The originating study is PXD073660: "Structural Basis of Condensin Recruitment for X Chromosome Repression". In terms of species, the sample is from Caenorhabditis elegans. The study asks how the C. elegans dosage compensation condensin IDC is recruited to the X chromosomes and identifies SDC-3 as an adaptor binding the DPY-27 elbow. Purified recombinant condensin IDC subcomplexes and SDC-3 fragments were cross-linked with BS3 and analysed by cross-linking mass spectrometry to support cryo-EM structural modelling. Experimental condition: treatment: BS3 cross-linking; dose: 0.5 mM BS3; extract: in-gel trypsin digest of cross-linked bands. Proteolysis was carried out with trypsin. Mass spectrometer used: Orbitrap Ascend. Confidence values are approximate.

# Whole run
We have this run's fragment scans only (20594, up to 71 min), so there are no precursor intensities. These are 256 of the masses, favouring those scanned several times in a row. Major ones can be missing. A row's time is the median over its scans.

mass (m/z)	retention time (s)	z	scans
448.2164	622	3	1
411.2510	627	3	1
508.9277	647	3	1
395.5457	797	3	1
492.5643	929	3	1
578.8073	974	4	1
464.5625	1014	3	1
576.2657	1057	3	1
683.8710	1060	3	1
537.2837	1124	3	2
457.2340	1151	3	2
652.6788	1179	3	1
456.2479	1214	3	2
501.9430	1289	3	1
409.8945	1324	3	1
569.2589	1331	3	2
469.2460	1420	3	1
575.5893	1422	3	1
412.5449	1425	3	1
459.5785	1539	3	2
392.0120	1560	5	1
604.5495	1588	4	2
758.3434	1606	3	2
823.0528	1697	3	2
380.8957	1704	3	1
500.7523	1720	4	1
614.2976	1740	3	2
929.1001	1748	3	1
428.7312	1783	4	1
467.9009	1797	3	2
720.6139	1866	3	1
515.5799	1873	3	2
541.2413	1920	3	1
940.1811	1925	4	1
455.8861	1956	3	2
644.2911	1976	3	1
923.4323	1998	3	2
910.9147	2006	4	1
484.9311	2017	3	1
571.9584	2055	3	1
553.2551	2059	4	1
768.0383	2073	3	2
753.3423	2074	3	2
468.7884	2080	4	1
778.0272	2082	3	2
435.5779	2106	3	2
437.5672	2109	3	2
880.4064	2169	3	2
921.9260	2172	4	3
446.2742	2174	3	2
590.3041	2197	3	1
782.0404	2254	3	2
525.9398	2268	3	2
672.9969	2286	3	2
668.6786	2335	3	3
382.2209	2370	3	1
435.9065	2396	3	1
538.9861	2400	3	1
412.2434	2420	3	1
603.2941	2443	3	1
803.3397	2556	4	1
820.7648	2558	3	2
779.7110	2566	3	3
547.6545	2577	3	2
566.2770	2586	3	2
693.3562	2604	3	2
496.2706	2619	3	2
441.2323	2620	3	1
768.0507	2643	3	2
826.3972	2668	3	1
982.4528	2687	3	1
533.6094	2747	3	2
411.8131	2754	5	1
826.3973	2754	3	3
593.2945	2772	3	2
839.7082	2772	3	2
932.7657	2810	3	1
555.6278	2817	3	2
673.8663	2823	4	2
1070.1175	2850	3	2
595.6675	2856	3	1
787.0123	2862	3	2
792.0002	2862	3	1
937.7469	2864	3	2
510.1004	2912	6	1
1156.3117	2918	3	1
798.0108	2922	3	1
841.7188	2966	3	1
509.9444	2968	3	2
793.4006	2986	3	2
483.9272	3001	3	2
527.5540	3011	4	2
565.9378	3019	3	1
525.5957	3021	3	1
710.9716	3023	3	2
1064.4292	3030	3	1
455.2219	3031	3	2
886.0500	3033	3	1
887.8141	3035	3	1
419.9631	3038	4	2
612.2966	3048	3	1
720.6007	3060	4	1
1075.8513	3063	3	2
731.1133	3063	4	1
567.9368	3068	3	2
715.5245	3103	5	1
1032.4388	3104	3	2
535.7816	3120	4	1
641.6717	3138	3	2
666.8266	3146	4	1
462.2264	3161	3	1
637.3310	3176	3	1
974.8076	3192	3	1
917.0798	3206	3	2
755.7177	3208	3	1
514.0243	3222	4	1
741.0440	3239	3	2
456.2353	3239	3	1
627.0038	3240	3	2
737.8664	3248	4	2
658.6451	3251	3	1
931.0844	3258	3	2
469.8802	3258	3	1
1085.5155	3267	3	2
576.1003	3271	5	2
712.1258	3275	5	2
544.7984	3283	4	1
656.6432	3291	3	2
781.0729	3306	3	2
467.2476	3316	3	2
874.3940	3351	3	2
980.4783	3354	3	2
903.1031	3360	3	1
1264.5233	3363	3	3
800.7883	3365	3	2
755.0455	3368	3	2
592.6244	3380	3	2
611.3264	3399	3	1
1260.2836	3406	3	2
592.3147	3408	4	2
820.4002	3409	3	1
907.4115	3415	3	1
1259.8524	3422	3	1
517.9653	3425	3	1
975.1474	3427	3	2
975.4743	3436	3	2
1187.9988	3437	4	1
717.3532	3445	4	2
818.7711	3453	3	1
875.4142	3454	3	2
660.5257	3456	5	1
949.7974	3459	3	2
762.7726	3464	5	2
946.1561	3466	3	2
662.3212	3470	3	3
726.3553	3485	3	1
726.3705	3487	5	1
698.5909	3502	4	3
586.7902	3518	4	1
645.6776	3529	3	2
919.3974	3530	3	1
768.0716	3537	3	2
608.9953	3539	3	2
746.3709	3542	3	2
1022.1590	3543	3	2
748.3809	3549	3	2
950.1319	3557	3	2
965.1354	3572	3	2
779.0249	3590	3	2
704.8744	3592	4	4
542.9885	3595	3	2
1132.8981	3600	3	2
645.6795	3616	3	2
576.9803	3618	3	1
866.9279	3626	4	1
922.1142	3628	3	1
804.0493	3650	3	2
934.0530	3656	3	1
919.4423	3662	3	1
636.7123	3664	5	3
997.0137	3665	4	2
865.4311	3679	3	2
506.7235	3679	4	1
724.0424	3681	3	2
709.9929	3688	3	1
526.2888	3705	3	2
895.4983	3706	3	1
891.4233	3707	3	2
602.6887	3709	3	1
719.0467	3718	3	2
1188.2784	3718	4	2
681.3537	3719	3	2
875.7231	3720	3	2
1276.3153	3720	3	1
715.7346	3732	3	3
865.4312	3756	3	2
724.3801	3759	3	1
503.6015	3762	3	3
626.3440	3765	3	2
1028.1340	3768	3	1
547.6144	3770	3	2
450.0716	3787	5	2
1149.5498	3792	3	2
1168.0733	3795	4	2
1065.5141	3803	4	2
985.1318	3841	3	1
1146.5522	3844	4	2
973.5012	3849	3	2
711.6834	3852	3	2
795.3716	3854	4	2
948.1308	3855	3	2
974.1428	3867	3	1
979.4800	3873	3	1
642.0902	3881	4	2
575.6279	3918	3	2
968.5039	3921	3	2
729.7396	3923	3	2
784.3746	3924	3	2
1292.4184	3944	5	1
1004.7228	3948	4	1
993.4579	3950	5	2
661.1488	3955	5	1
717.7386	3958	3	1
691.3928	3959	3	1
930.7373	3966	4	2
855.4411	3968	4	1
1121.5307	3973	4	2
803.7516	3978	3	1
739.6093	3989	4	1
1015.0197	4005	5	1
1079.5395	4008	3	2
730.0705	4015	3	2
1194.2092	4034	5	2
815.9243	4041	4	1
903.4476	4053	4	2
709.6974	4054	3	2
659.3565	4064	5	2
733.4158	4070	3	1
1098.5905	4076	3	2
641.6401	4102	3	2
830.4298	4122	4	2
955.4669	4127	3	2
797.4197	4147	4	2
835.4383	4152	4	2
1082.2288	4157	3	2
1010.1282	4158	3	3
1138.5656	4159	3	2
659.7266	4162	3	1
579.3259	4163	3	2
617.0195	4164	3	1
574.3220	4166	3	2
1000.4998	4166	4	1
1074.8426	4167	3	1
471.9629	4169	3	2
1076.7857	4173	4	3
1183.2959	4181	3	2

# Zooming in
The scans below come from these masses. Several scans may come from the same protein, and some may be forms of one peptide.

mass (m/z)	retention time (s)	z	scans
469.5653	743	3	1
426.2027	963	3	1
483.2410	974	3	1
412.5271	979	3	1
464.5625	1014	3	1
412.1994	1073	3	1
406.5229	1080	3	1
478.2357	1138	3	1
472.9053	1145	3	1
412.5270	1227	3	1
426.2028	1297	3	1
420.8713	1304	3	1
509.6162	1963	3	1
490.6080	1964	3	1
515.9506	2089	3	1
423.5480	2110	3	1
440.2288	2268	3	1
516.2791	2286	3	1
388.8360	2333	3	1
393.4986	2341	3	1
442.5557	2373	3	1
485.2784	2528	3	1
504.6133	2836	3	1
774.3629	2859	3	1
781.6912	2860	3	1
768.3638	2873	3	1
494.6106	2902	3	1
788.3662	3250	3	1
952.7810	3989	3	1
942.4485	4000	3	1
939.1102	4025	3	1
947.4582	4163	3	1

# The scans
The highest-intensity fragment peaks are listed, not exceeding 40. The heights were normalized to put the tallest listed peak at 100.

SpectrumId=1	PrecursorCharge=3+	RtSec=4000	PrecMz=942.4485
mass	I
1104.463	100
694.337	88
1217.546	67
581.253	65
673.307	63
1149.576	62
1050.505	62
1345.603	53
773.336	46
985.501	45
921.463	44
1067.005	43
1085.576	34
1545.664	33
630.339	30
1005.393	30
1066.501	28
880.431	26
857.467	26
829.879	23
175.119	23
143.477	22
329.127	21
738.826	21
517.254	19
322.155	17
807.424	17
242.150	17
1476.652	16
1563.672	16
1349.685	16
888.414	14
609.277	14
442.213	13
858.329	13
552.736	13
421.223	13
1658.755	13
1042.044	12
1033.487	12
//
Best hit: unknown

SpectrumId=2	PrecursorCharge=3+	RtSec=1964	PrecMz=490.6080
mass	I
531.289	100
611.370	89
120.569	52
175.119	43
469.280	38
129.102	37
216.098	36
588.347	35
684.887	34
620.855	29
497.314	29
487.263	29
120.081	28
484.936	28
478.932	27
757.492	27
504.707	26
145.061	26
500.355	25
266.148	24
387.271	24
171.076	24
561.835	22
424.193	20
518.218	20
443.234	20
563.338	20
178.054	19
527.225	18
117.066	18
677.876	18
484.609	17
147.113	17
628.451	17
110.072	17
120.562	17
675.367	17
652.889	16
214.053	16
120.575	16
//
Best hit: TM(ox)VEHVEKILVR
Confidence: secure
Source protein: Condensin complex subunit capg-1 (capg-1, G5EFJ4)
Peak identities: immonium H 110.07; y1 175.12; y3 387.27; prec-CH4SO 3+ 469.28; prec-H2O 3+ 484.61; prec-NH3 3+ 484.94; y8 2+ 497.31; y4 500.36; y9 2+ 561.84; y10 2+ 611.37; y5 628.45; y11-CH4SO 2+ 652.89; y11 2+ 684.89; y6 757.49

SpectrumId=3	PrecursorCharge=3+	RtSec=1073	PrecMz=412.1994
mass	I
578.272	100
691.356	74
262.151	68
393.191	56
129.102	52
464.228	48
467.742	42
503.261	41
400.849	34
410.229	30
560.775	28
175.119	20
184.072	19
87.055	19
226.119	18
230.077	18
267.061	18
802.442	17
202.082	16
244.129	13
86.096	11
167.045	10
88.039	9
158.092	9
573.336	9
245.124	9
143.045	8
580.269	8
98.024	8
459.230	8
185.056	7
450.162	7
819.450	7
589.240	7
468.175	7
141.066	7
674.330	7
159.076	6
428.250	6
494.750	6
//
Best hit: NDADKINAMSR
Confidence: secure
Source protein: Condensin complex subunit capg-1 (capg-1, G5EFJ4)
Peak identities: immonium L/I 86.10; a1 87.06; immonium D 88.04; y1-NH3 158.09; y1 175.12; a2 202.08; b2 230.08; DK internal 244.13; y2-NH3 245.12; y2 262.15; y3 393.19; y7 2+ 410.23; ADKI internal 428.25; y8-NH3 2+ 459.23; y4 464.23; y8 2+ 467.74; y9-NH3 2+ 494.75; y9 2+ 503.26; y10 2+ 560.78; y5 578.27; y6-NH3 674.33; y6 691.36; y7 819.45

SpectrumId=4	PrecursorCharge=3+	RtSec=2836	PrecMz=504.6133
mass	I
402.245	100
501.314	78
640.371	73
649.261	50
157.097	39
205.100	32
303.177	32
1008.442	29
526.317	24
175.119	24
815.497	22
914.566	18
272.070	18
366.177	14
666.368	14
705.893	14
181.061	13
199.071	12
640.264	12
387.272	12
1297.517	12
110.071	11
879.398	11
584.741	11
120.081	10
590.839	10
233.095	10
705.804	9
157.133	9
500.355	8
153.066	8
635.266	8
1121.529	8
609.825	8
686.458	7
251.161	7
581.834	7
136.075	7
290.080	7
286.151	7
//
Relative to scan 2, this peptide measures about 42.02 Da heavier. Shared peaks include scan 2's y1, y3 and y4. Moved by the same mass, divided by the ion's charge: that scan's y11 2+ to 705.89.
Best hit: TMVEHVEK(cm)ILVR
Confidence: favoured
Source protein: Condensin complex subunit capg-1 (capg-1, G5EFJ4), if the peptide is right
Peak identities: immonium H 110.07; y1 175.12; a2 205.10; b2 233.10; VEH internal 366.18; y3 387.27; y4 500.36; y8 2+ 526.32; y9-H2O 2+ 581.83; y9 2+ 590.84; y10 2+ 640.37; y5 686.46; y11 2+ 705.89; y6 815.50; y7 914.57

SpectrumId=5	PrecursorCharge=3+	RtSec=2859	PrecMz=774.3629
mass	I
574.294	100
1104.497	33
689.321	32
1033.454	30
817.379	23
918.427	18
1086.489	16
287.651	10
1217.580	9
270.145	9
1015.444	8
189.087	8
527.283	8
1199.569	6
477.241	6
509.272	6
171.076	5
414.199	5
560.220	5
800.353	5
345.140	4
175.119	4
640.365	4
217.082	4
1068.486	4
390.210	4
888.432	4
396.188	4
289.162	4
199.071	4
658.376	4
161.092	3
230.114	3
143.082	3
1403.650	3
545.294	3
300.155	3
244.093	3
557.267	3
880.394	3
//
Best hit: STVGSILDDSELADTQDPSTNR
Confidence: secure
Source protein: Condensin complex subunit capg-1 (capg-1, G5EFJ4)
Peak identities: a2 161.09; b2-H2O 171.08; y1 175.12; b2 189.09; SE-H2O internal 199.07; SE internal 217.08; TQ internal 230.11; QD internal 244.09; b3-H2O 270.15; y5 2+ 287.65; y2 289.16; LAD internal 300.16; DTQ internal 345.14; y3 390.21; b5-H2O 414.20; y4 477.24; b6-H2O 527.28; b6 545.29; y5-NH3 557.27; y5 574.29; b7-H2O 640.37; b7 658.38; y6 689.32; y7-NH3 800.35; y7 817.38; b9 888.43; y8 918.43; y9-H2O 1015.44; y9 1033.45; b11-H2O 1086.49; b11 1104.50; b12-H2O 1199.57; b12 1217.58; b14 1403.65

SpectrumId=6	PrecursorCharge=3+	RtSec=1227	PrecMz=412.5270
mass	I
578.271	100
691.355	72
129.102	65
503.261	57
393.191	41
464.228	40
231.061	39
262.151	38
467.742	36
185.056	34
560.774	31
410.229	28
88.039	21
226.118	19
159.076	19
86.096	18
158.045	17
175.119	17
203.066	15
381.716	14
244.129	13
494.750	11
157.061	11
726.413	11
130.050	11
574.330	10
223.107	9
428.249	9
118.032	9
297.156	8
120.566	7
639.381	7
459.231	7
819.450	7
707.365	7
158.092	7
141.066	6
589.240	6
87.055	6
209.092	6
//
Relative to scan 3, the neutral mass is about 0.98 Da heavier. Recurring here: scan 3's y4, y5, y6, y7, y7 2+, y8 2+, y9 2+ and y10 2+. Shifted by that mass: scan 3's b2 to 231.06.
Best hit: N(deam)DADKINAMSR
Confidence: secure
Source protein: Condensin complex subunit capg-1 (capg-1, G5EFJ4)
Peak identities: immonium L/I 86.10; immonium N 87.06; a1 88.04; y1-NH3 158.09; y1 175.12; a2 203.07; b2 231.06; DK internal 244.13; y2 262.15; y3 393.19; y7 2+ 410.23; ADKI internal 428.25; y8-NH3 2+ 459.23; y4 464.23; y8 2+ 467.74; y9-NH3 2+ 494.75; y9 2+ 503.26; y10 2+ 560.77; y5 578.27; y6 691.36; y7 819.45

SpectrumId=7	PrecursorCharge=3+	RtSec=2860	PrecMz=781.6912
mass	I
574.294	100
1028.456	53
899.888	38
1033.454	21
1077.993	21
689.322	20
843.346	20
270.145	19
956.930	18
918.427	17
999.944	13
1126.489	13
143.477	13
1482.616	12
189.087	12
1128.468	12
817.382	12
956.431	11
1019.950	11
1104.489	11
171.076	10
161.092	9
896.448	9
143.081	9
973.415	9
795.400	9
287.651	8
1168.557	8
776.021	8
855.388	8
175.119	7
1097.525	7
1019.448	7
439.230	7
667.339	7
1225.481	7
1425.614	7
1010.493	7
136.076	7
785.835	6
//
Relative to scan 5, the neutral mass is about 21.98 Da heavier. Recurring here: scan 5's b2, y1, y5, y5 2+, y6, y7, y8 and y9. Moved by the same mass: that scan's b11 to 1126.49.
Best hit: STVGSILDDSELADTQDPSTNR, carrying a sodium ion in place of a proton (+21.982 Da) at an undetermined site
Confidence: probable
Source protein: Condensin complex subunit capg-1 (capg-1, G5EFJ4)
Peak identities: a2 161.09; b2-H2O 171.08; y1 175.12; b2 189.09; b3-H2O 270.15; y5 2+ 287.65; y5 574.29; y6 689.32; prec-NH3 3+ 776.02; y14 2+ 785.84; y7 817.38; y15 2+ 843.35; y16 2+ 899.89; y8 918.43; y17 2+ 956.43; y17 2+ isotope 956.93; y18 2+ 999.94; y19-H2O 2+ 1019.45; y19-NH3 2+ 1019.95; y19 2+ 1028.46; y9 1033.45; y20 2+ 1077.99; y10 1104.49; b11 1126.49

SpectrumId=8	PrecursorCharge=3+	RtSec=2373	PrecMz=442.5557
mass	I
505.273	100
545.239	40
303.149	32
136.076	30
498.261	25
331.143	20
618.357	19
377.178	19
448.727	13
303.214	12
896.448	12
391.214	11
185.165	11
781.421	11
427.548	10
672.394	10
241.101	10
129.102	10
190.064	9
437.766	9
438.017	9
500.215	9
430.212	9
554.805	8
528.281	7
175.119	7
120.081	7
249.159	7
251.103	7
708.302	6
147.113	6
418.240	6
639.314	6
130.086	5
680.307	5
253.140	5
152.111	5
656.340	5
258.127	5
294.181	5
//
Best hit: (cam)-C(cam)LVDYISDRK
Confidence: probable
Source protein: Condensin complex subunit capg-1 (capg-1, G5EFJ4)
Peak identities: y1-H2O 129.10; y1-NH3 130.09; immonium Y 136.08; y1 147.11; y2 2+ 152.11; a1 190.06; y4 2+ 253.14; a2 303.15; y2 303.21; b2 331.14; y6 2+ 391.21; y3 418.24; b3 430.21; y7 2+ 448.73; y8 2+ 498.26; y4 505.27; b4 545.24; y9 2+ 554.81; y5 618.36; a5 680.31; b5 708.30; y6 781.42; y7 896.45

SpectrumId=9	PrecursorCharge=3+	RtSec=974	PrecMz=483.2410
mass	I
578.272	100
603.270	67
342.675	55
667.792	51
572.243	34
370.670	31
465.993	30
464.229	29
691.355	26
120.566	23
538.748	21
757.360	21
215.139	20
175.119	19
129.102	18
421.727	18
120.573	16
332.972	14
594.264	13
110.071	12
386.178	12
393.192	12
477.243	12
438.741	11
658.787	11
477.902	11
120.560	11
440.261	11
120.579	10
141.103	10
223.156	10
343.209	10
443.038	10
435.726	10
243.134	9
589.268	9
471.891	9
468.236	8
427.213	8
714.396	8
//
Relative to scan 3, this peptide measures about 213.12 Da heavier. Shared peaks include that scan's y1, y3, y4, y5 and y6.
Best hit: RNDADK(cam)INAMSR
Confidence: probable
Source protein: Condensin complex subunit capg-1 (capg-1, G5EFJ4)
Peak identities: y1 175.12; b6-NH3 2+ 370.67; b3 386.18; y3 393.19; b7-NH3 2+ 427.21; b7 2+ 435.73; y7 2+ 438.74; y4 464.23; b5 572.24; y5 578.27; y6 691.36; b6 757.36

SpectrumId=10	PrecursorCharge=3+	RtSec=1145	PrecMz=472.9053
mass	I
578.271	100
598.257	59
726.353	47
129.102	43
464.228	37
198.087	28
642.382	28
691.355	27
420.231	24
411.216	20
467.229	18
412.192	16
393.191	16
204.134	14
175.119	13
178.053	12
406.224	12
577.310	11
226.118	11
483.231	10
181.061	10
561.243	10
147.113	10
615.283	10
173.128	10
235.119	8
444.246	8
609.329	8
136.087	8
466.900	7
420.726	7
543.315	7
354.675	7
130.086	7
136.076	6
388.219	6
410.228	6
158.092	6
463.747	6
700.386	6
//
Compared with scan 9, the neutral mass is about 31.01 Da lighter. Shared peaks include that scan's y1, y3, y4, y5 and y6. Moved by the same mass: scan 9's b6 to 726.35.
Best hit: (+26)-RNDADKINAMSR
Confidence: probable
Source protein: Condensin complex subunit capg-1 (capg-1, G5EFJ4)
Peak identities: y1-NH3 158.09; y1 175.12; b3-NH3 2+ 198.09; b6-H2O 2+ 354.68; y3 393.19; y7 2+ 410.23; b7-H2O 2+ 411.22; b3 412.19; y4 464.23; prec-H2O 3+ 466.90; prec-NH3 3+ 467.23; b4 483.23; y5-NH3 561.24; y5 578.27; b5 598.26; y6 691.36; b6 726.35

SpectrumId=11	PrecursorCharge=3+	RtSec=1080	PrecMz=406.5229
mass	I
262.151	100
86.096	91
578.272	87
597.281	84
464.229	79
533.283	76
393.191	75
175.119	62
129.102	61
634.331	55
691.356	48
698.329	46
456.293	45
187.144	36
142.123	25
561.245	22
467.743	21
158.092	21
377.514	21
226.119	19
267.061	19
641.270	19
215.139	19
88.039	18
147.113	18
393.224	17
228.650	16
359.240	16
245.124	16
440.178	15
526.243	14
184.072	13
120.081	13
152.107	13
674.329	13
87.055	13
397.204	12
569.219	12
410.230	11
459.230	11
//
Against scan 3, the neutral mass is about 17.03 Da lighter. Recurring here: scan 3's y1, y2, y3, y4, y5, y6, y7 2+ and y8 2+.
Best hit: N(-nh3)DADKINAMSR
Confidence: favoured
Source protein: Condensin complex subunit capg-1 (capg-1, G5EFJ4), if the peptide is right
Peak identities: immonium L/I 86.10; immonium N 87.06; immonium D 88.04; y1-NH3 158.09; y1 175.12; y2-NH3 245.12; y2 262.15; b3-NH3 267.06; y3 393.19; y7 2+ 410.23; y8-NH3 2+ 459.23; y4 464.23; y8 2+ 467.74; y5-NH3 561.25; y5 578.27; y6-NH3 674.33; y6 691.36

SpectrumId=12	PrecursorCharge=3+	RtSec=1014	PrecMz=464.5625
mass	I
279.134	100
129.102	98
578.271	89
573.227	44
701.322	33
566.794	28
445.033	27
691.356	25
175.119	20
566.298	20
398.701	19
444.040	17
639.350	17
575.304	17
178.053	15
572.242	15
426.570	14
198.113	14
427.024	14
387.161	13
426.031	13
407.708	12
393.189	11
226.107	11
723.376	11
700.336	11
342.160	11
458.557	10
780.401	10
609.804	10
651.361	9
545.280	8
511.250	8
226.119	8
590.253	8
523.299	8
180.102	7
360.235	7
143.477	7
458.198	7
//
Against scan 9, the neutral mass is about 56.04 Da lighter. Shared peaks include that scan's y1, y3, y5 and y6. Shifted by that mass, divided by the ion's charge: scan 9's b6 to 701.32, b7 2+ to 407.71.
Best hit: RN(deam)DADKINAMSR
Confidence: probable
Source protein: Condensin complex subunit capg-1 (capg-1, G5EFJ4)
Peak identities: y1 175.12; b6-H2O 2+ 342.16; b3 387.16; y3 393.19; b7-H2O 2+ 398.70; b7 2+ 407.71; b4 458.20; prec-H2O 3+ 458.56; b5 573.23; y5 578.27; y6 691.36; b6 701.32

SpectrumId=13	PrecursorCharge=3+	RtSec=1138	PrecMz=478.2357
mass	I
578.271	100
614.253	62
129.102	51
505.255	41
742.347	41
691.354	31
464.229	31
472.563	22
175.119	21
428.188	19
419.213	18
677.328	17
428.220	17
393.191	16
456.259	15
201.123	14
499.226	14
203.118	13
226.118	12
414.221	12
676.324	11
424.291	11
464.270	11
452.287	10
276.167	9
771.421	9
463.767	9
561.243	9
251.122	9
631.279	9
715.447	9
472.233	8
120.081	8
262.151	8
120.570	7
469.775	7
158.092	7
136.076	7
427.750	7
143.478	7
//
Compared with scan 9, the neutral mass is about 15.02 Da lighter. Shared peaks include that scan's y1, y3, y4, y5 and y6. Shifted by that mass, divided by the ion's charge: scan 9's b6 to 742.35, b7 2+ to 428.22.
Best hit: (ac)-RNDADKINAMSR
Confidence: probable
Source protein: Condensin complex subunit capg-1 (capg-1, G5EFJ4)
Peak identities: y1-NH3 158.09; y1 175.12; y2 262.15; y3 393.19; b7-H2O 2+ 419.21; b3 428.19; b7 2+ 428.22; y4 464.23; prec-H2O 3+ 472.23; prec-NH3 3+ 472.56; b4 499.23; y5-NH3 561.24; y5 578.27; b5 614.25; y6 691.35; b6 742.35

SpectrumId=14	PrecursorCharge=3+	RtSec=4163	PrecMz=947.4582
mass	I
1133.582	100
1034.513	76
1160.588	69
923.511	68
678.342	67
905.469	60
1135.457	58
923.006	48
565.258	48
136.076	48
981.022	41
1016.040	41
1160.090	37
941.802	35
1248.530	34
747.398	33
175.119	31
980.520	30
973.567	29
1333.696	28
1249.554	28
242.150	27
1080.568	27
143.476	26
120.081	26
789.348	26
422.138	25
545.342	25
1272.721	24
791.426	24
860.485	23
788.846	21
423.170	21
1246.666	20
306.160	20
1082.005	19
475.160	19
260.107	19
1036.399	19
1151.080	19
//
Best hit: ADYEDH(cam)TFVLQMSIVENIIC(cam)VMR
Confidence: outside chance
Other contenders: ADYED(cam)HTFVLQMSIVENIIC(cam)VMR [outside chance]; AD(cam)YEDHTFVLQMSIVENIIC(cam)VMR [outside chance]; ADYE(cam)DHTFVLQMSIVENIIC(cam)VMR [outside chance]
The peaks do not settle the modification site.
Source protein: Condensin complex subunit capg-1 (capg-1, G5EFJ4), if the peptide is right
Peak identities (top candidate): immonium F 120.08; immonium Y 136.08; y1 175.12; LQ internal 242.15; QM internal 260.11; y2 306.16; y4 565.26; y5 678.34; b13-H2O 2+ 788.85; b13-H2O 2+ isotope 789.35; y6 791.43; y7 905.47; y8 1034.51; b8 1036.40; b18 2+ 1082.01; y9 1133.58; y10 1246.67; y11 1333.70

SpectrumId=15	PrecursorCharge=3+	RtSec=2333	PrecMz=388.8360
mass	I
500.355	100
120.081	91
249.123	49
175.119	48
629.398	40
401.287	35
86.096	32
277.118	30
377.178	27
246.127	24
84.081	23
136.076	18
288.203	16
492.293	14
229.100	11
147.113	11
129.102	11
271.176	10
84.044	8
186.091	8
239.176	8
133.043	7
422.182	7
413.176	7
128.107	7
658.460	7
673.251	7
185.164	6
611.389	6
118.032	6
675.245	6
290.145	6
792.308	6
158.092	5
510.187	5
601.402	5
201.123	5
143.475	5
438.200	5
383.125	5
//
Best hit: C(cam)LVDYISDR, carrying an aluminium ion in place of three protons (+23.958 Da) at an undetermined site
Confidence: probable
Source protein: Condensin complex subunit capg-1 (capg-1, G5EFJ4)
Peak identities: immonium L/I 86.10; a1 133.04; immonium Y 136.08; y1-NH3 158.09; y1 175.12; a2 246.13; y2 290.15; y3 377.18; b5 675.25; y6 792.31

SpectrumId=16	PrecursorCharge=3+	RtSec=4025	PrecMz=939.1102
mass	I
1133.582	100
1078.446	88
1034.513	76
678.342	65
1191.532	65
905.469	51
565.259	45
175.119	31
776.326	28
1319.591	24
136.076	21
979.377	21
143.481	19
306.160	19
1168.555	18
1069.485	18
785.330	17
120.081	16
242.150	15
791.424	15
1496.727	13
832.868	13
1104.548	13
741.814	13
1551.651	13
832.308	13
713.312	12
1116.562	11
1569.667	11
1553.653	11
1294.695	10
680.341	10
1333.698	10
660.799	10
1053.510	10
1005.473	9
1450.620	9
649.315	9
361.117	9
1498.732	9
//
Best hit: ADYEDHTFVLQM(diox)SIVENIIC(cam)VMR
Confidence: probable
Source protein: Condensin complex subunit capg-1 (capg-1, G5EFJ4)
Peak identities: immonium F 120.08; immonium Y 136.08; y1 175.12; LQ internal 242.15; y2 306.16; y4 565.26; y5 678.34; b12 2+ 741.81; b13-H2O 2+ 776.33; b13 2+ 785.33; y6 791.42; b7 832.31; b14-H2O 2+ 832.87; y7 905.47; b8 979.38; y8 1034.51; b18 2+ 1069.49; b9 1078.45; y9-NH3 1116.56; y9 1133.58; b10 1191.53; b11 1319.59; y11 1333.70; y12 1496.73; b13-H2O 1551.65

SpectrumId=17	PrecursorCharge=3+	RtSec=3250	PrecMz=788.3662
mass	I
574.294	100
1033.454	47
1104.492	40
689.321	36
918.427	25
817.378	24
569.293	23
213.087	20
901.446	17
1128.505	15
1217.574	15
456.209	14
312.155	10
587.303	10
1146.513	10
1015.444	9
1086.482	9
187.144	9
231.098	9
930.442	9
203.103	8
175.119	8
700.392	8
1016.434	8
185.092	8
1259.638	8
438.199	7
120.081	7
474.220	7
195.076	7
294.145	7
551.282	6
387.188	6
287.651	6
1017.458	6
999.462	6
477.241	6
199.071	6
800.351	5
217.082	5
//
Against scan 5, the neutral mass is about 42.01 Da heavier. Recurring here: scan 5's y1, y4, y5, y5 2+, y6, y7, y8 and y9. Shifted by that mass: that scan's b2 to 231.10, b6 to 587.30, b7 to 700.39, b9 to 930.44, b11 to 1146.51.
Best hit: (ac)-STVGSILDDSELADTQDPSTNR
Confidence: probable
Source protein: Condensin complex subunit capg-1 (capg-1, G5EFJ4)
Peak identities: y1 175.12; PS internal 185.09; SE-H2O internal 199.07; a2 203.10; b2-H2O 213.09; SE internal 217.08; b2 231.10; y5 2+ 287.65; b3-H2O 312.16; b4 387.19; b5-H2O 456.21; b5 474.22; y4 477.24; b6-H2O 569.29; y5 574.29; b6 587.30; y6 689.32; b7 700.39; y7-NH3 800.35; y7 817.38; y8 918.43; b9 930.44; b10-H2O 999.46; y9-H2O 1015.44; y9-NH3 1016.43; y9 1033.45; y10-H2O 1086.48; y10 1104.49; b11-H2O 1128.51; b11 1146.51; y11 1217.57

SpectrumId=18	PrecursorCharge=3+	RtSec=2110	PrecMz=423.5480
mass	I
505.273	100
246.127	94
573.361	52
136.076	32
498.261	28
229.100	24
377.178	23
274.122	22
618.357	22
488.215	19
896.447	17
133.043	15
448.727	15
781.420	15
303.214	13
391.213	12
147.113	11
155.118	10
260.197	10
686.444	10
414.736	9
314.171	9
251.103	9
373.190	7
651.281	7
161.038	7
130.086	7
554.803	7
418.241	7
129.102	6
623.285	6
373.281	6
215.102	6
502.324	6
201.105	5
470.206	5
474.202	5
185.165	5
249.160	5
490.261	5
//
Relative to scan 8, the neutral mass is about 57.02 Da lighter. The peaks in common include that scan's y4, y5, y6, y6 2+, y7, y7 2+, y8 2+ and y9 2+. Moved by the same mass: that scan's b2 to 274.12, b3 to 373.19, b4 to 488.22, b5 to 651.28.
Best hit: C(cam)LVDYISDRK
Confidence: secure
Source protein: Condensin complex subunit capg-1 (capg-1, G5EFJ4)
Peak identities: y1-H2O 129.10; y1-NH3 130.09; a1 133.04; immonium Y 136.08; y1 147.11; VD internal 215.10; a2 246.13; b2 274.12; y2 303.21; b3 373.19; y6 2+ 391.21; y3 418.24; y7 2+ 448.73; b4-H2O 470.21; b4 488.22; y8 2+ 498.26; y4 505.27; y9 2+ 554.80; y5 618.36; a5 623.29; b5 651.28; y6 781.42; y7 896.45

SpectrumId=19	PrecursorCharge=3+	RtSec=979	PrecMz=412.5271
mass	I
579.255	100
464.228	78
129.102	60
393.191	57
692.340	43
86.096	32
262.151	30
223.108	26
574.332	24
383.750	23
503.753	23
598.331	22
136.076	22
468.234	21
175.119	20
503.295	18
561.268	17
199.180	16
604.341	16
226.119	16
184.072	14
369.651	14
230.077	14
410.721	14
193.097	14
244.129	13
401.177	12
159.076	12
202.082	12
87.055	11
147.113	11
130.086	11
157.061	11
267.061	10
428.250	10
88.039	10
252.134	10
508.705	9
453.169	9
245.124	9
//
The same precursor as scan 6, but 4 min earlier. A modification may sit on another residue here, which would move the fragments between the two sites. Recurring here: that scan's y1, y2, y3 and y4.
Best hit: NDADKIN(deam)AMSR
Confidence: secure
Source protein: Condensin complex subunit capg-1 (capg-1, G5EFJ4)
Peak identities: immonium L/I 86.10; a1 87.06; immonium D 88.04; y1 175.12; a2 202.08; b2 230.08; DK internal 244.13; y2-NH3 245.12; y2 262.15; y3 393.19; y7 2+ 410.72; ADKI internal 428.25; y4 464.23; y8 2+ 468.23; y9 2+ 503.75; y10 2+ 561.27; y5 579.26; y6 692.34

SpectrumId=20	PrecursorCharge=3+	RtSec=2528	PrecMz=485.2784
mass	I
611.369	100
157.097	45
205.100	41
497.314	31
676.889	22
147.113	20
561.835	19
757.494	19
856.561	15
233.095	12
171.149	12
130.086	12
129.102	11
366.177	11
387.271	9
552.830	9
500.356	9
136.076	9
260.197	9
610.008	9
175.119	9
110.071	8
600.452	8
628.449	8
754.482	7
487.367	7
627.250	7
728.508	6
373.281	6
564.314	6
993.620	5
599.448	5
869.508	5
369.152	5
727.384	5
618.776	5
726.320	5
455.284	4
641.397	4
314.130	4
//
Relative to scan 2, the neutral mass is about 15.99 Da lighter. The peaks in common include that scan's y1, y3, y4, y5, y6, y8 2+, y9 2+ and y10 2+. Moved by the same mass, divided by the ion's charge: scan 2's y11 2+ to 676.89.
Best hit: TMVEHVEKILVR
Confidence: secure
Source protein: Condensin complex subunit capg-1 (capg-1, G5EFJ4)
Peak identities: immonium H 110.07; y1 175.12; a2 205.10; b2 233.10; VEH internal 366.18; y3 387.27; y8 2+ 497.31; y4 500.36; y9-H2O 2+ 552.83; y9 2+ 561.84; y10 2+ 611.37; y5 628.45; y11 2+ 676.89; y6 757.49; y7 856.56; y8 993.62

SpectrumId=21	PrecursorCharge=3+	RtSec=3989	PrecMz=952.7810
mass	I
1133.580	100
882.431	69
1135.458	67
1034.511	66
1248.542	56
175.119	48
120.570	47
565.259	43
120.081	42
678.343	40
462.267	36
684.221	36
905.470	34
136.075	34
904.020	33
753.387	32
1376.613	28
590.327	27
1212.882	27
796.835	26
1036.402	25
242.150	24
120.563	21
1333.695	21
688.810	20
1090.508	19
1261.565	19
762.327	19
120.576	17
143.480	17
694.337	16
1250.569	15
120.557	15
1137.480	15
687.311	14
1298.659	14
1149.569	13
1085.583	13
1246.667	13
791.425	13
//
Best hit: ADYEDH(cam)TFVLQM(ox)SIVENIIC(cam)VMR
Confidence: outside chance
Other contenders: AD(cam)YEDHTFVLQM(ox)SIVENIIC(cam)VMR [outside chance]; ADYED(cam)HTFVLQM(ox)SIVENIIC(cam)VMR [outside chance]; ADYE(cam)DHTFVLQM(ox)SIVENIIC(cam)VMR [outside chance]
The peaks do not settle the modification site.
Source protein: Condensin complex subunit capg-1 (capg-1, G5EFJ4), if the peptide is right
Peak identities (top candidate): immonium F 120.08; immonium Y 136.08; y1 175.12; LQ internal 242.15; y4 565.26; y5 678.34; b11 2+ 688.81; b12 2+ 762.33; y6 791.43; b13-H2O 2+ 796.84; y7 905.47; y8 1034.51; b8 1036.40; y9 1133.58; b9 1135.46; y10 1246.67; b10 1248.54; y11 1333.70; b11 1376.61

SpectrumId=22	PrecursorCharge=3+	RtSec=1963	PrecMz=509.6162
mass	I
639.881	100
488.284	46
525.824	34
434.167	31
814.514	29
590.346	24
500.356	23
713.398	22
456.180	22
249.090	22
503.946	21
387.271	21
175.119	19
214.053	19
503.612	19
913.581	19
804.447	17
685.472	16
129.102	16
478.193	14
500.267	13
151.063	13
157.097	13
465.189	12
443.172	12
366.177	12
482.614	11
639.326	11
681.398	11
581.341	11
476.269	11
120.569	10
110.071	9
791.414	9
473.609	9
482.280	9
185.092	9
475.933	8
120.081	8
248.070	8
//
Against scan 2, this peptide measures about 57.02 Da heavier. Shared peaks include scan 2's y1, y3 and y4. Moved by the same mass, divided by the ion's charge: that scan's y5 to 685.47, y6 to 814.51, y8 2+ to 525.82, y9 2+ to 590.35, y10 2+ to 639.88.
Best hit: TM(ox)VEHVEK(cam)ILVR
Confidence: probable
Source protein: Condensin complex subunit capg-1 (capg-1, G5EFJ4)
Peak identities: immonium H 110.07; y1 175.12; b2-CH4SO 185.09; b2 249.09; VEH internal 366.18; y3 387.27; y11 3+ 475.93; y11 3+ isotope 476.27; prec-CH4SO 3+ 488.28; y4 500.36; prec-H2O 3+ 503.61; prec-NH3 3+ 503.95; y8 2+ 525.82; y9-H2O 2+ 581.34; y9 2+ 590.35; y10 2+ 639.88; y11-CH4SO 2+ 681.40; y5 685.47; y11 2+ 713.40; y6 814.51; y7 913.58

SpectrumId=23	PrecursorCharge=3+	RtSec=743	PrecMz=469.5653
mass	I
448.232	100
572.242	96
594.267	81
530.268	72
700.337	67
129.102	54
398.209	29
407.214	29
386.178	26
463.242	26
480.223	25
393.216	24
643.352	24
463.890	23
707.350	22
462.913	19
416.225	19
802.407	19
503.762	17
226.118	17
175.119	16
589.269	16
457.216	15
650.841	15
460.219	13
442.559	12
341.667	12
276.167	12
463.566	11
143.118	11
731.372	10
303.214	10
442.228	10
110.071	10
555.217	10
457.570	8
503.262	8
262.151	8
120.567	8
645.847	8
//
Relative to scan 9, this peptide measures about 41.03 Da lighter. Shared peaks include that scan's b3, b5 and y1.
Best hit: RNDADKINAM(ox)SR
Confidence: secure
Source protein: Condensin complex subunit capg-1 (capg-1, G5EFJ4)
Peak identities: y1 175.12; y2 262.15; b6-H2O 2+ 341.67; b3 386.18; b7-H2O 2+ 398.21; b7 2+ 407.21; y4-CH4SO 416.23; prec-CH4SO 3+ 448.23; b4 457.22; prec-H2O 3+ 463.57; prec-NH3 3+ 463.89; y4 480.22; y5-CH4SO 530.27; b5-NH3 555.22; b5 572.24; y5 594.27; y6-CH4SO 643.35; b6 700.34; y6 707.35

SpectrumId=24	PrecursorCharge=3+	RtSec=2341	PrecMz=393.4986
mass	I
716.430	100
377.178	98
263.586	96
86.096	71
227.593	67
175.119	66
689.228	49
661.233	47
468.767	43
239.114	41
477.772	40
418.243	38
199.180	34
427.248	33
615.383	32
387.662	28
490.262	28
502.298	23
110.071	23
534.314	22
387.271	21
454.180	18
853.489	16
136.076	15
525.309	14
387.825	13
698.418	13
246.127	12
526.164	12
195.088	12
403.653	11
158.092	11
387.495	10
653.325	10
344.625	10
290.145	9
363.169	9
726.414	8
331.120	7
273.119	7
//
Against scan 15, this peptide measures about 13.99 Da heavier. Recurring here: that scan's y1, y2 and y3. Moved by the same mass: that scan's b5 to 689.23.
Best hit: C(cam)LVDYISDR with a calcium ion in place of two protons (+37.947 Da) (unlocalised)
Confidence: probable
Source protein: Condensin complex subunit capg-1 (capg-1, G5EFJ4)
Peak identities: immonium L/I 86.10; immonium Y 136.08; y1-NH3 158.09; y1 175.12; a2 246.13; y2-NH3 273.12; y2 290.15; y3 377.18; prec-H2O 3+ 387.50; prec-NH3 3+ 387.83; y6 2+ 403.65; y4 490.26; b4 526.16; y5 653.33; a5 661.23; b5 689.23

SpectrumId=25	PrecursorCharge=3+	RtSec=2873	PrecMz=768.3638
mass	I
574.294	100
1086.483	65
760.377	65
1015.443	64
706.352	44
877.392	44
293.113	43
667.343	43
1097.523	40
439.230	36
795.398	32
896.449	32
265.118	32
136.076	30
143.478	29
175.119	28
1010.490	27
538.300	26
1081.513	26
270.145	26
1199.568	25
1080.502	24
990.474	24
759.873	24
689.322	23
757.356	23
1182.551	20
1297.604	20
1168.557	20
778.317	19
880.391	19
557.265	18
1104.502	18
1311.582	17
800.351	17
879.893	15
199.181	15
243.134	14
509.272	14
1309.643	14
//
Best hit: STVGSILDDSELADT(-h2o)QDPSTNR
Confidence: outside chance
Other contenders: STVGSILDDSELAD(-h2o)TQDPSTNR [outside chance]
The peaks do not settle the modification site.
Source protein: Condensin complex subunit capg-1 (capg-1, G5EFJ4), if the peptide is right
Peak identities (top candidate): y1 175.12; b3-H2O 270.15; y5-NH3 557.27; y5 574.29; y6 689.32; y7-NH3 800.35; y16 2+ 879.89; y16 2+ isotope 880.39; y9 1015.44; y10 1086.48; b11 1104.50; y11 1199.57; y12-NH3 1311.58

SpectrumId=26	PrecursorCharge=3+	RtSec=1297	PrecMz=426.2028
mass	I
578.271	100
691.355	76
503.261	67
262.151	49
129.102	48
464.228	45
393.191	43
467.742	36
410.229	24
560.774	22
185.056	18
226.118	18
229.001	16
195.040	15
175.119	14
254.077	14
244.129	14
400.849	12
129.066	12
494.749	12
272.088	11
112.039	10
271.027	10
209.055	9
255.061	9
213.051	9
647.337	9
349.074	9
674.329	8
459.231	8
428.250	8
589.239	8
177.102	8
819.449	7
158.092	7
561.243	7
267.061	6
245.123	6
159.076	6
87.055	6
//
Compared with scan 3, the neutral mass is about 42.01 Da heavier. Recurring here: scan 3's y4, y5, y6, y7, y7 2+, y8 2+, y9 2+ and y10 2+. Moved by the same mass: that scan's b2 to 272.09.
Best hit: (ac)-NDADKINAMSR
Confidence: probable
Source protein: Condensin complex subunit capg-1 (capg-1, G5EFJ4)
Peak identities: immonium N 87.06; a1 129.07; y1-NH3 158.09; y1 175.12; DK internal 244.13; y2-NH3 245.12; b2-H2O 254.08; b2-NH3 255.06; y2 262.15; b2 272.09; y3 393.19; y7 2+ 410.23; ADKI internal 428.25; y8-NH3 2+ 459.23; y4 464.23; y8 2+ 467.74; y9-NH3 2+ 494.75; y9 2+ 503.26; y10 2+ 560.77; y5-NH3 561.24; y5 578.27; y6-NH3 674.33; y6 691.36; y7 819.45

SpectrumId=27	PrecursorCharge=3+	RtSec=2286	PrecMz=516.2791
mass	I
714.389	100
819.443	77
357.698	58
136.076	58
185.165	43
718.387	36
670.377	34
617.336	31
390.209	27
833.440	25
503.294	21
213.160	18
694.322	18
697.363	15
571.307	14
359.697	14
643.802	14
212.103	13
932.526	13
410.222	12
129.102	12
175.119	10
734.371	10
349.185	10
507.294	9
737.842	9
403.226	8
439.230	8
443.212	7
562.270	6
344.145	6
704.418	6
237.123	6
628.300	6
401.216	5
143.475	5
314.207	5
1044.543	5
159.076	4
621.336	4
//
Best hit: VKN(deam)LDVYPNISQR
Confidence: probable
Source protein: Condensin complex subunit capg-1 (capg-1, G5EFJ4)
Peak identities: immonium Y 136.08; y1 175.12; PN internal 212.10; N(deam)LD internal 344.15; y6-NH3 2+ 349.19; y6 2+ 357.70; y3 390.21; y7 2+ 439.23; N(deam)LDV internal 443.21; y4 503.29; b5 571.31; y5 617.34; b6 670.38; y6-NH3 697.36; y6 714.39; b7 833.44; b9 1044.54

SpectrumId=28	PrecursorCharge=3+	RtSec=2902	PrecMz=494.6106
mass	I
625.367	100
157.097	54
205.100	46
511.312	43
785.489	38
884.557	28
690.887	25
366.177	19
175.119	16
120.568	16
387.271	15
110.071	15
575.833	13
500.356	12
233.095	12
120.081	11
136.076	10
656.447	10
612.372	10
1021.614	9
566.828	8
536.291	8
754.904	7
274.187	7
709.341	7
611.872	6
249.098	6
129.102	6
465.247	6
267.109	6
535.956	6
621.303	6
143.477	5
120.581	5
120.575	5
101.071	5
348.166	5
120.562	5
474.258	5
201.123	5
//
Against scan 20, the neutral mass is about 28.00 Da heavier. Recurring here: scan 20's b2, y1, y3 and y4. Shifted by that mass, divided by the ion's charge: that scan's y5 to 656.45, y6 to 785.49, y7 to 884.56, y8 to 1021.61, y8 2+ to 511.31.
Best hit: TMVEHVEK(fo)ILVR
Confidence: probable
Source protein: Condensin complex subunit capg-1 (capg-1, G5EFJ4)
Peak identities: immonium H 110.07; y1 175.12; a2 205.10; b2 233.10; EH-H2O internal 249.10; EH internal 267.11; y2 274.19; VEH-H2O internal 348.17; VEH internal 366.18; y3 387.27; VEHV internal 465.25; y4 500.36; y8 2+ 511.31; y9-H2O 2+ 566.83; y9 2+ 575.83; y10 2+ 625.37; y5 656.45; y11 2+ 690.89; y6 785.49; y7 884.56; y8 1021.61

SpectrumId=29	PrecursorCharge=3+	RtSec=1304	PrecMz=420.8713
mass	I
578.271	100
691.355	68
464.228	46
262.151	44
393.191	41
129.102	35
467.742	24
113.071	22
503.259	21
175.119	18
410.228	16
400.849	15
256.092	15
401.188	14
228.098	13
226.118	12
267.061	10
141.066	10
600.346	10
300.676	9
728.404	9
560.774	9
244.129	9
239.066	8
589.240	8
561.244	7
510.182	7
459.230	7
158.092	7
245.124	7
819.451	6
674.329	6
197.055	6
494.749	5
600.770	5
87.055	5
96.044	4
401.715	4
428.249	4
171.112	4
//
Against scan 3, the neutral mass is about 26.02 Da heavier. Shared peaks include that scan's y4, y5, y6, y7, y7 2+, y8 2+, y9 2+ and y10 2+. Moved by the same mass: that scan's b2 to 256.09.
Best hit: (+26)-NDADKINAMSR
Confidence: probable
Source protein: Condensin complex subunit capg-1 (capg-1, G5EFJ4)
Peak identities: immonium N 87.06; a1 113.07; b1 141.07; y1-NH3 158.09; y1 175.12; a2 228.10; b2-NH3 239.07; DK internal 244.13; y2-NH3 245.12; b2 256.09; y2 262.15; y3 393.19; y7-NH3 2+ 401.72; y7 2+ 410.23; ADKI internal 428.25; y8-NH3 2+ 459.23; y4 464.23; y8 2+ 467.74; y9-NH3 2+ 494.75; y9 2+ 503.26; y10 2+ 560.77; y5-NH3 561.24; y5 578.27; y6-NH3 674.33; y6 691.36; y7 819.45

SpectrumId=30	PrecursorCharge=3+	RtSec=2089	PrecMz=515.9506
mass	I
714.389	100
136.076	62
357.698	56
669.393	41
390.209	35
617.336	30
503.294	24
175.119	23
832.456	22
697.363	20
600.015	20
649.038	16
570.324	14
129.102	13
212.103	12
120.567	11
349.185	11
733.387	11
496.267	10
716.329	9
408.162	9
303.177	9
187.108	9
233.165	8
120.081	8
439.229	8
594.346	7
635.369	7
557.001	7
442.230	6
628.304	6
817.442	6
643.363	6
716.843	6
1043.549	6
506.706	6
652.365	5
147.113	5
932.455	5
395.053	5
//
Against scan 27, the neutral mass is about 0.99 Da lighter. The peaks in common include scan 27's y1, y3, y4, y5, y6, y6 2+ and y7 2+. Shifted by that mass: that scan's b5 to 570.32, b6 to 669.39, b7 to 832.46, b9 to 1043.55.
Best hit: VKNLDVYPNISQR
Confidence: secure
Source protein: Condensin complex subunit capg-1 (capg-1, G5EFJ4)
Peak identities: immonium Y 136.08; y1 175.12; PN internal 212.10; y2 303.18; y6-NH3 2+ 349.19; y6 2+ 357.70; y3 390.21; y7 2+ 439.23; NLDV internal 442.23; y4 503.29; b5 570.32; y5 617.34; b6-NH3 652.37; b6 669.39; y6-NH3 697.36; y6 714.39; b7 832.46; b9 1043.55

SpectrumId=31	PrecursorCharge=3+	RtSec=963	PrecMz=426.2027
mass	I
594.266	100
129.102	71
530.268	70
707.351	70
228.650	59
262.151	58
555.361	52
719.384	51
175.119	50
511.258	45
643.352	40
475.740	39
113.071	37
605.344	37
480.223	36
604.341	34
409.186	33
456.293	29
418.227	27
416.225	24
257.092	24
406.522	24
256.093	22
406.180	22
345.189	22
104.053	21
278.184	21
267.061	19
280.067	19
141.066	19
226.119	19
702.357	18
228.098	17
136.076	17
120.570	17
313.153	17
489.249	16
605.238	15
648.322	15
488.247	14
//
Against scan 29, the neutral mass is about 15.99 Da heavier. Recurring here: that scan's b1, b2, y1 and y2. Shifted by that mass, divided by the ion's charge: that scan's y3 to 409.19, y4 to 480.22, y5 to 594.27, y6 to 707.35, y7 2+ to 418.23.
Best hit: (+26)-NDADKINAM(ox)SR
Confidence: probable
Source protein: Condensin complex subunit capg-1 (capg-1, G5EFJ4)
Peak identities: immonium M 104.05; a1 113.07; b1 141.07; y1 175.12; a2 228.10; b2 256.09; y2 262.15; y3-CH4SO 345.19; y3 409.19; y4-CH4SO 416.23; y7 2+ 418.23; y8 2+ 475.74; y4 480.22; y9 2+ 511.26; y5-CH4SO 530.27; y5 594.27; y6-CH4SO 643.35; y6 707.35

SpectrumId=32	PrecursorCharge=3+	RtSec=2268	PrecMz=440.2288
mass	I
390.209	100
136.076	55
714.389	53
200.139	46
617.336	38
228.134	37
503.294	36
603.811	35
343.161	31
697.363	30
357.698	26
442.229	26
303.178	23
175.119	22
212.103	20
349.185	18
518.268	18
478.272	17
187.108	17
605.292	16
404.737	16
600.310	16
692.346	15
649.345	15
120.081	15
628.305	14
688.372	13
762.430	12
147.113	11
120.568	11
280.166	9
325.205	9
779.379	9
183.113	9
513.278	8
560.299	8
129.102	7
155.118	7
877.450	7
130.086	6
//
Compared with scan 30, this peptide measures about 227.17 Da lighter. Shared peaks include scan 30's y1, y2, y3, y4, y5, y6 and y6 2+. Moved by the same mass: that scan's b5 to 343.16 (b3 here), b6 to 442.23 (b4 here), b7 to 605.29 (b5 here).
Best hit: NLDVYPNISQR
Confidence: secure
Source protein: Condensin complex subunit capg-1 (capg-1, G5EFJ4)
Peak identities: immonium Y 136.08; y1 175.12; a2 200.14; PN internal 212.10; b2 228.13; y2 303.18; b3 343.16; y6-NH3 2+ 349.19; y6 2+ 357.70; y3 390.21; b4 442.23; y4 503.29; y5-NH3 600.31; b5 605.29; y5 617.34; y6-NH3 697.36; y6 714.39; y7 877.45

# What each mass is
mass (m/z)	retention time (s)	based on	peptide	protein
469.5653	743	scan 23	RNDADKINAM(ox)SR	capg-1
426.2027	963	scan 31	(+26)-NDADKINAM(ox)SR	capg-1
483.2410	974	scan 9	RNDADK(cam)INAMSR	capg-1
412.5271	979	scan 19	NDADKIN(deam)AMSR	capg-1
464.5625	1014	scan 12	RN(deam)DADKINAMSR	capg-1
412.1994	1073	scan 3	NDADKINAMSR	capg-1
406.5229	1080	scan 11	N(-nh3)DADKINAMSR (uncertain)	capg-1, if the peptide is right
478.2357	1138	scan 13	(ac)-RNDADKINAMSR	capg-1
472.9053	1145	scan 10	(+26)-RNDADKINAMSR	capg-1
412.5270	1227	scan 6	N(deam)DADKINAMSR	capg-1
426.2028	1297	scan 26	(ac)-NDADKINAMSR	capg-1
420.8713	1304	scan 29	(+26)-NDADKINAMSR	capg-1
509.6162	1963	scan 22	TM(ox)VEHVEK(cam)ILVR	capg-1
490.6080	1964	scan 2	TM(ox)VEHVEKILVR	capg-1
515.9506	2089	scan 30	VKNLDVYPNISQR	capg-1
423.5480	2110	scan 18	C(cam)LVDYISDRK	capg-1
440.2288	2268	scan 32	NLDVYPNISQR	capg-1
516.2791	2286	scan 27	VKN(deam)LDVYPNISQR	capg-1
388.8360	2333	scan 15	C(cam)LVDYISDR + an aluminium ion in place of three protons (+23.958 Da) (site open)	capg-1
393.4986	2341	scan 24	C(cam)LVDYISDR + a calcium ion in place of two protons (+37.947 Da) (site open)	capg-1
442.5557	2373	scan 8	(cam)-C(cam)LVDYISDRK	capg-1
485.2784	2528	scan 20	TMVEHVEKILVR	capg-1
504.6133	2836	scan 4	TMVEHVEK(cm)ILVR (uncertain)	capg-1, if the peptide is right
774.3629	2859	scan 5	STVGSILDDSELADTQDPSTNR	capg-1
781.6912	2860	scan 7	STVGSILDDSELADTQDPSTNR with a sodium ion in place of a proton (+21.982 Da) (unlocalised)	capg-1
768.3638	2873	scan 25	STVGSILDDSELADT(-h2o)QDPSTNR (only a guess)	capg-1, if the peptide is right
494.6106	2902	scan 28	TMVEHVEK(fo)ILVR	capg-1
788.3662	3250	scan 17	(ac)-STVGSILDDSELADTQDPSTNR	capg-1
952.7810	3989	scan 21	ADYEDH(cam)TFVLQM(ox)SIVENIIC(cam)VMR (only a guess)	capg-1, if the peptide is right
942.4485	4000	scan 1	unknown	-
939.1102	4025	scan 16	ADYEDHTFVLQM(diox)SIVENIIC(cam)VMR	capg-1
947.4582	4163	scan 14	ADYEDH(cam)TFVLQMSIVENIIC(cam)VMR (only a guess)	capg-1, if the peptide is right

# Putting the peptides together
- Scans 2, 3, 5, 6, 7, 8, 9, 10, 12, 13, 15, 16, 17, 18, 19, 20, 22, 23, 24, 26, 27, 28, 29, 30, 31 and 32: 9 peptides of Condensin complex subunit capg-1 (capg-1, G5EFJ4). These scans cover residues 479-500, 508-529 and 536-583 of its 1153 residues. Scans 4, 11, 14, 21 and 25 may belong here too.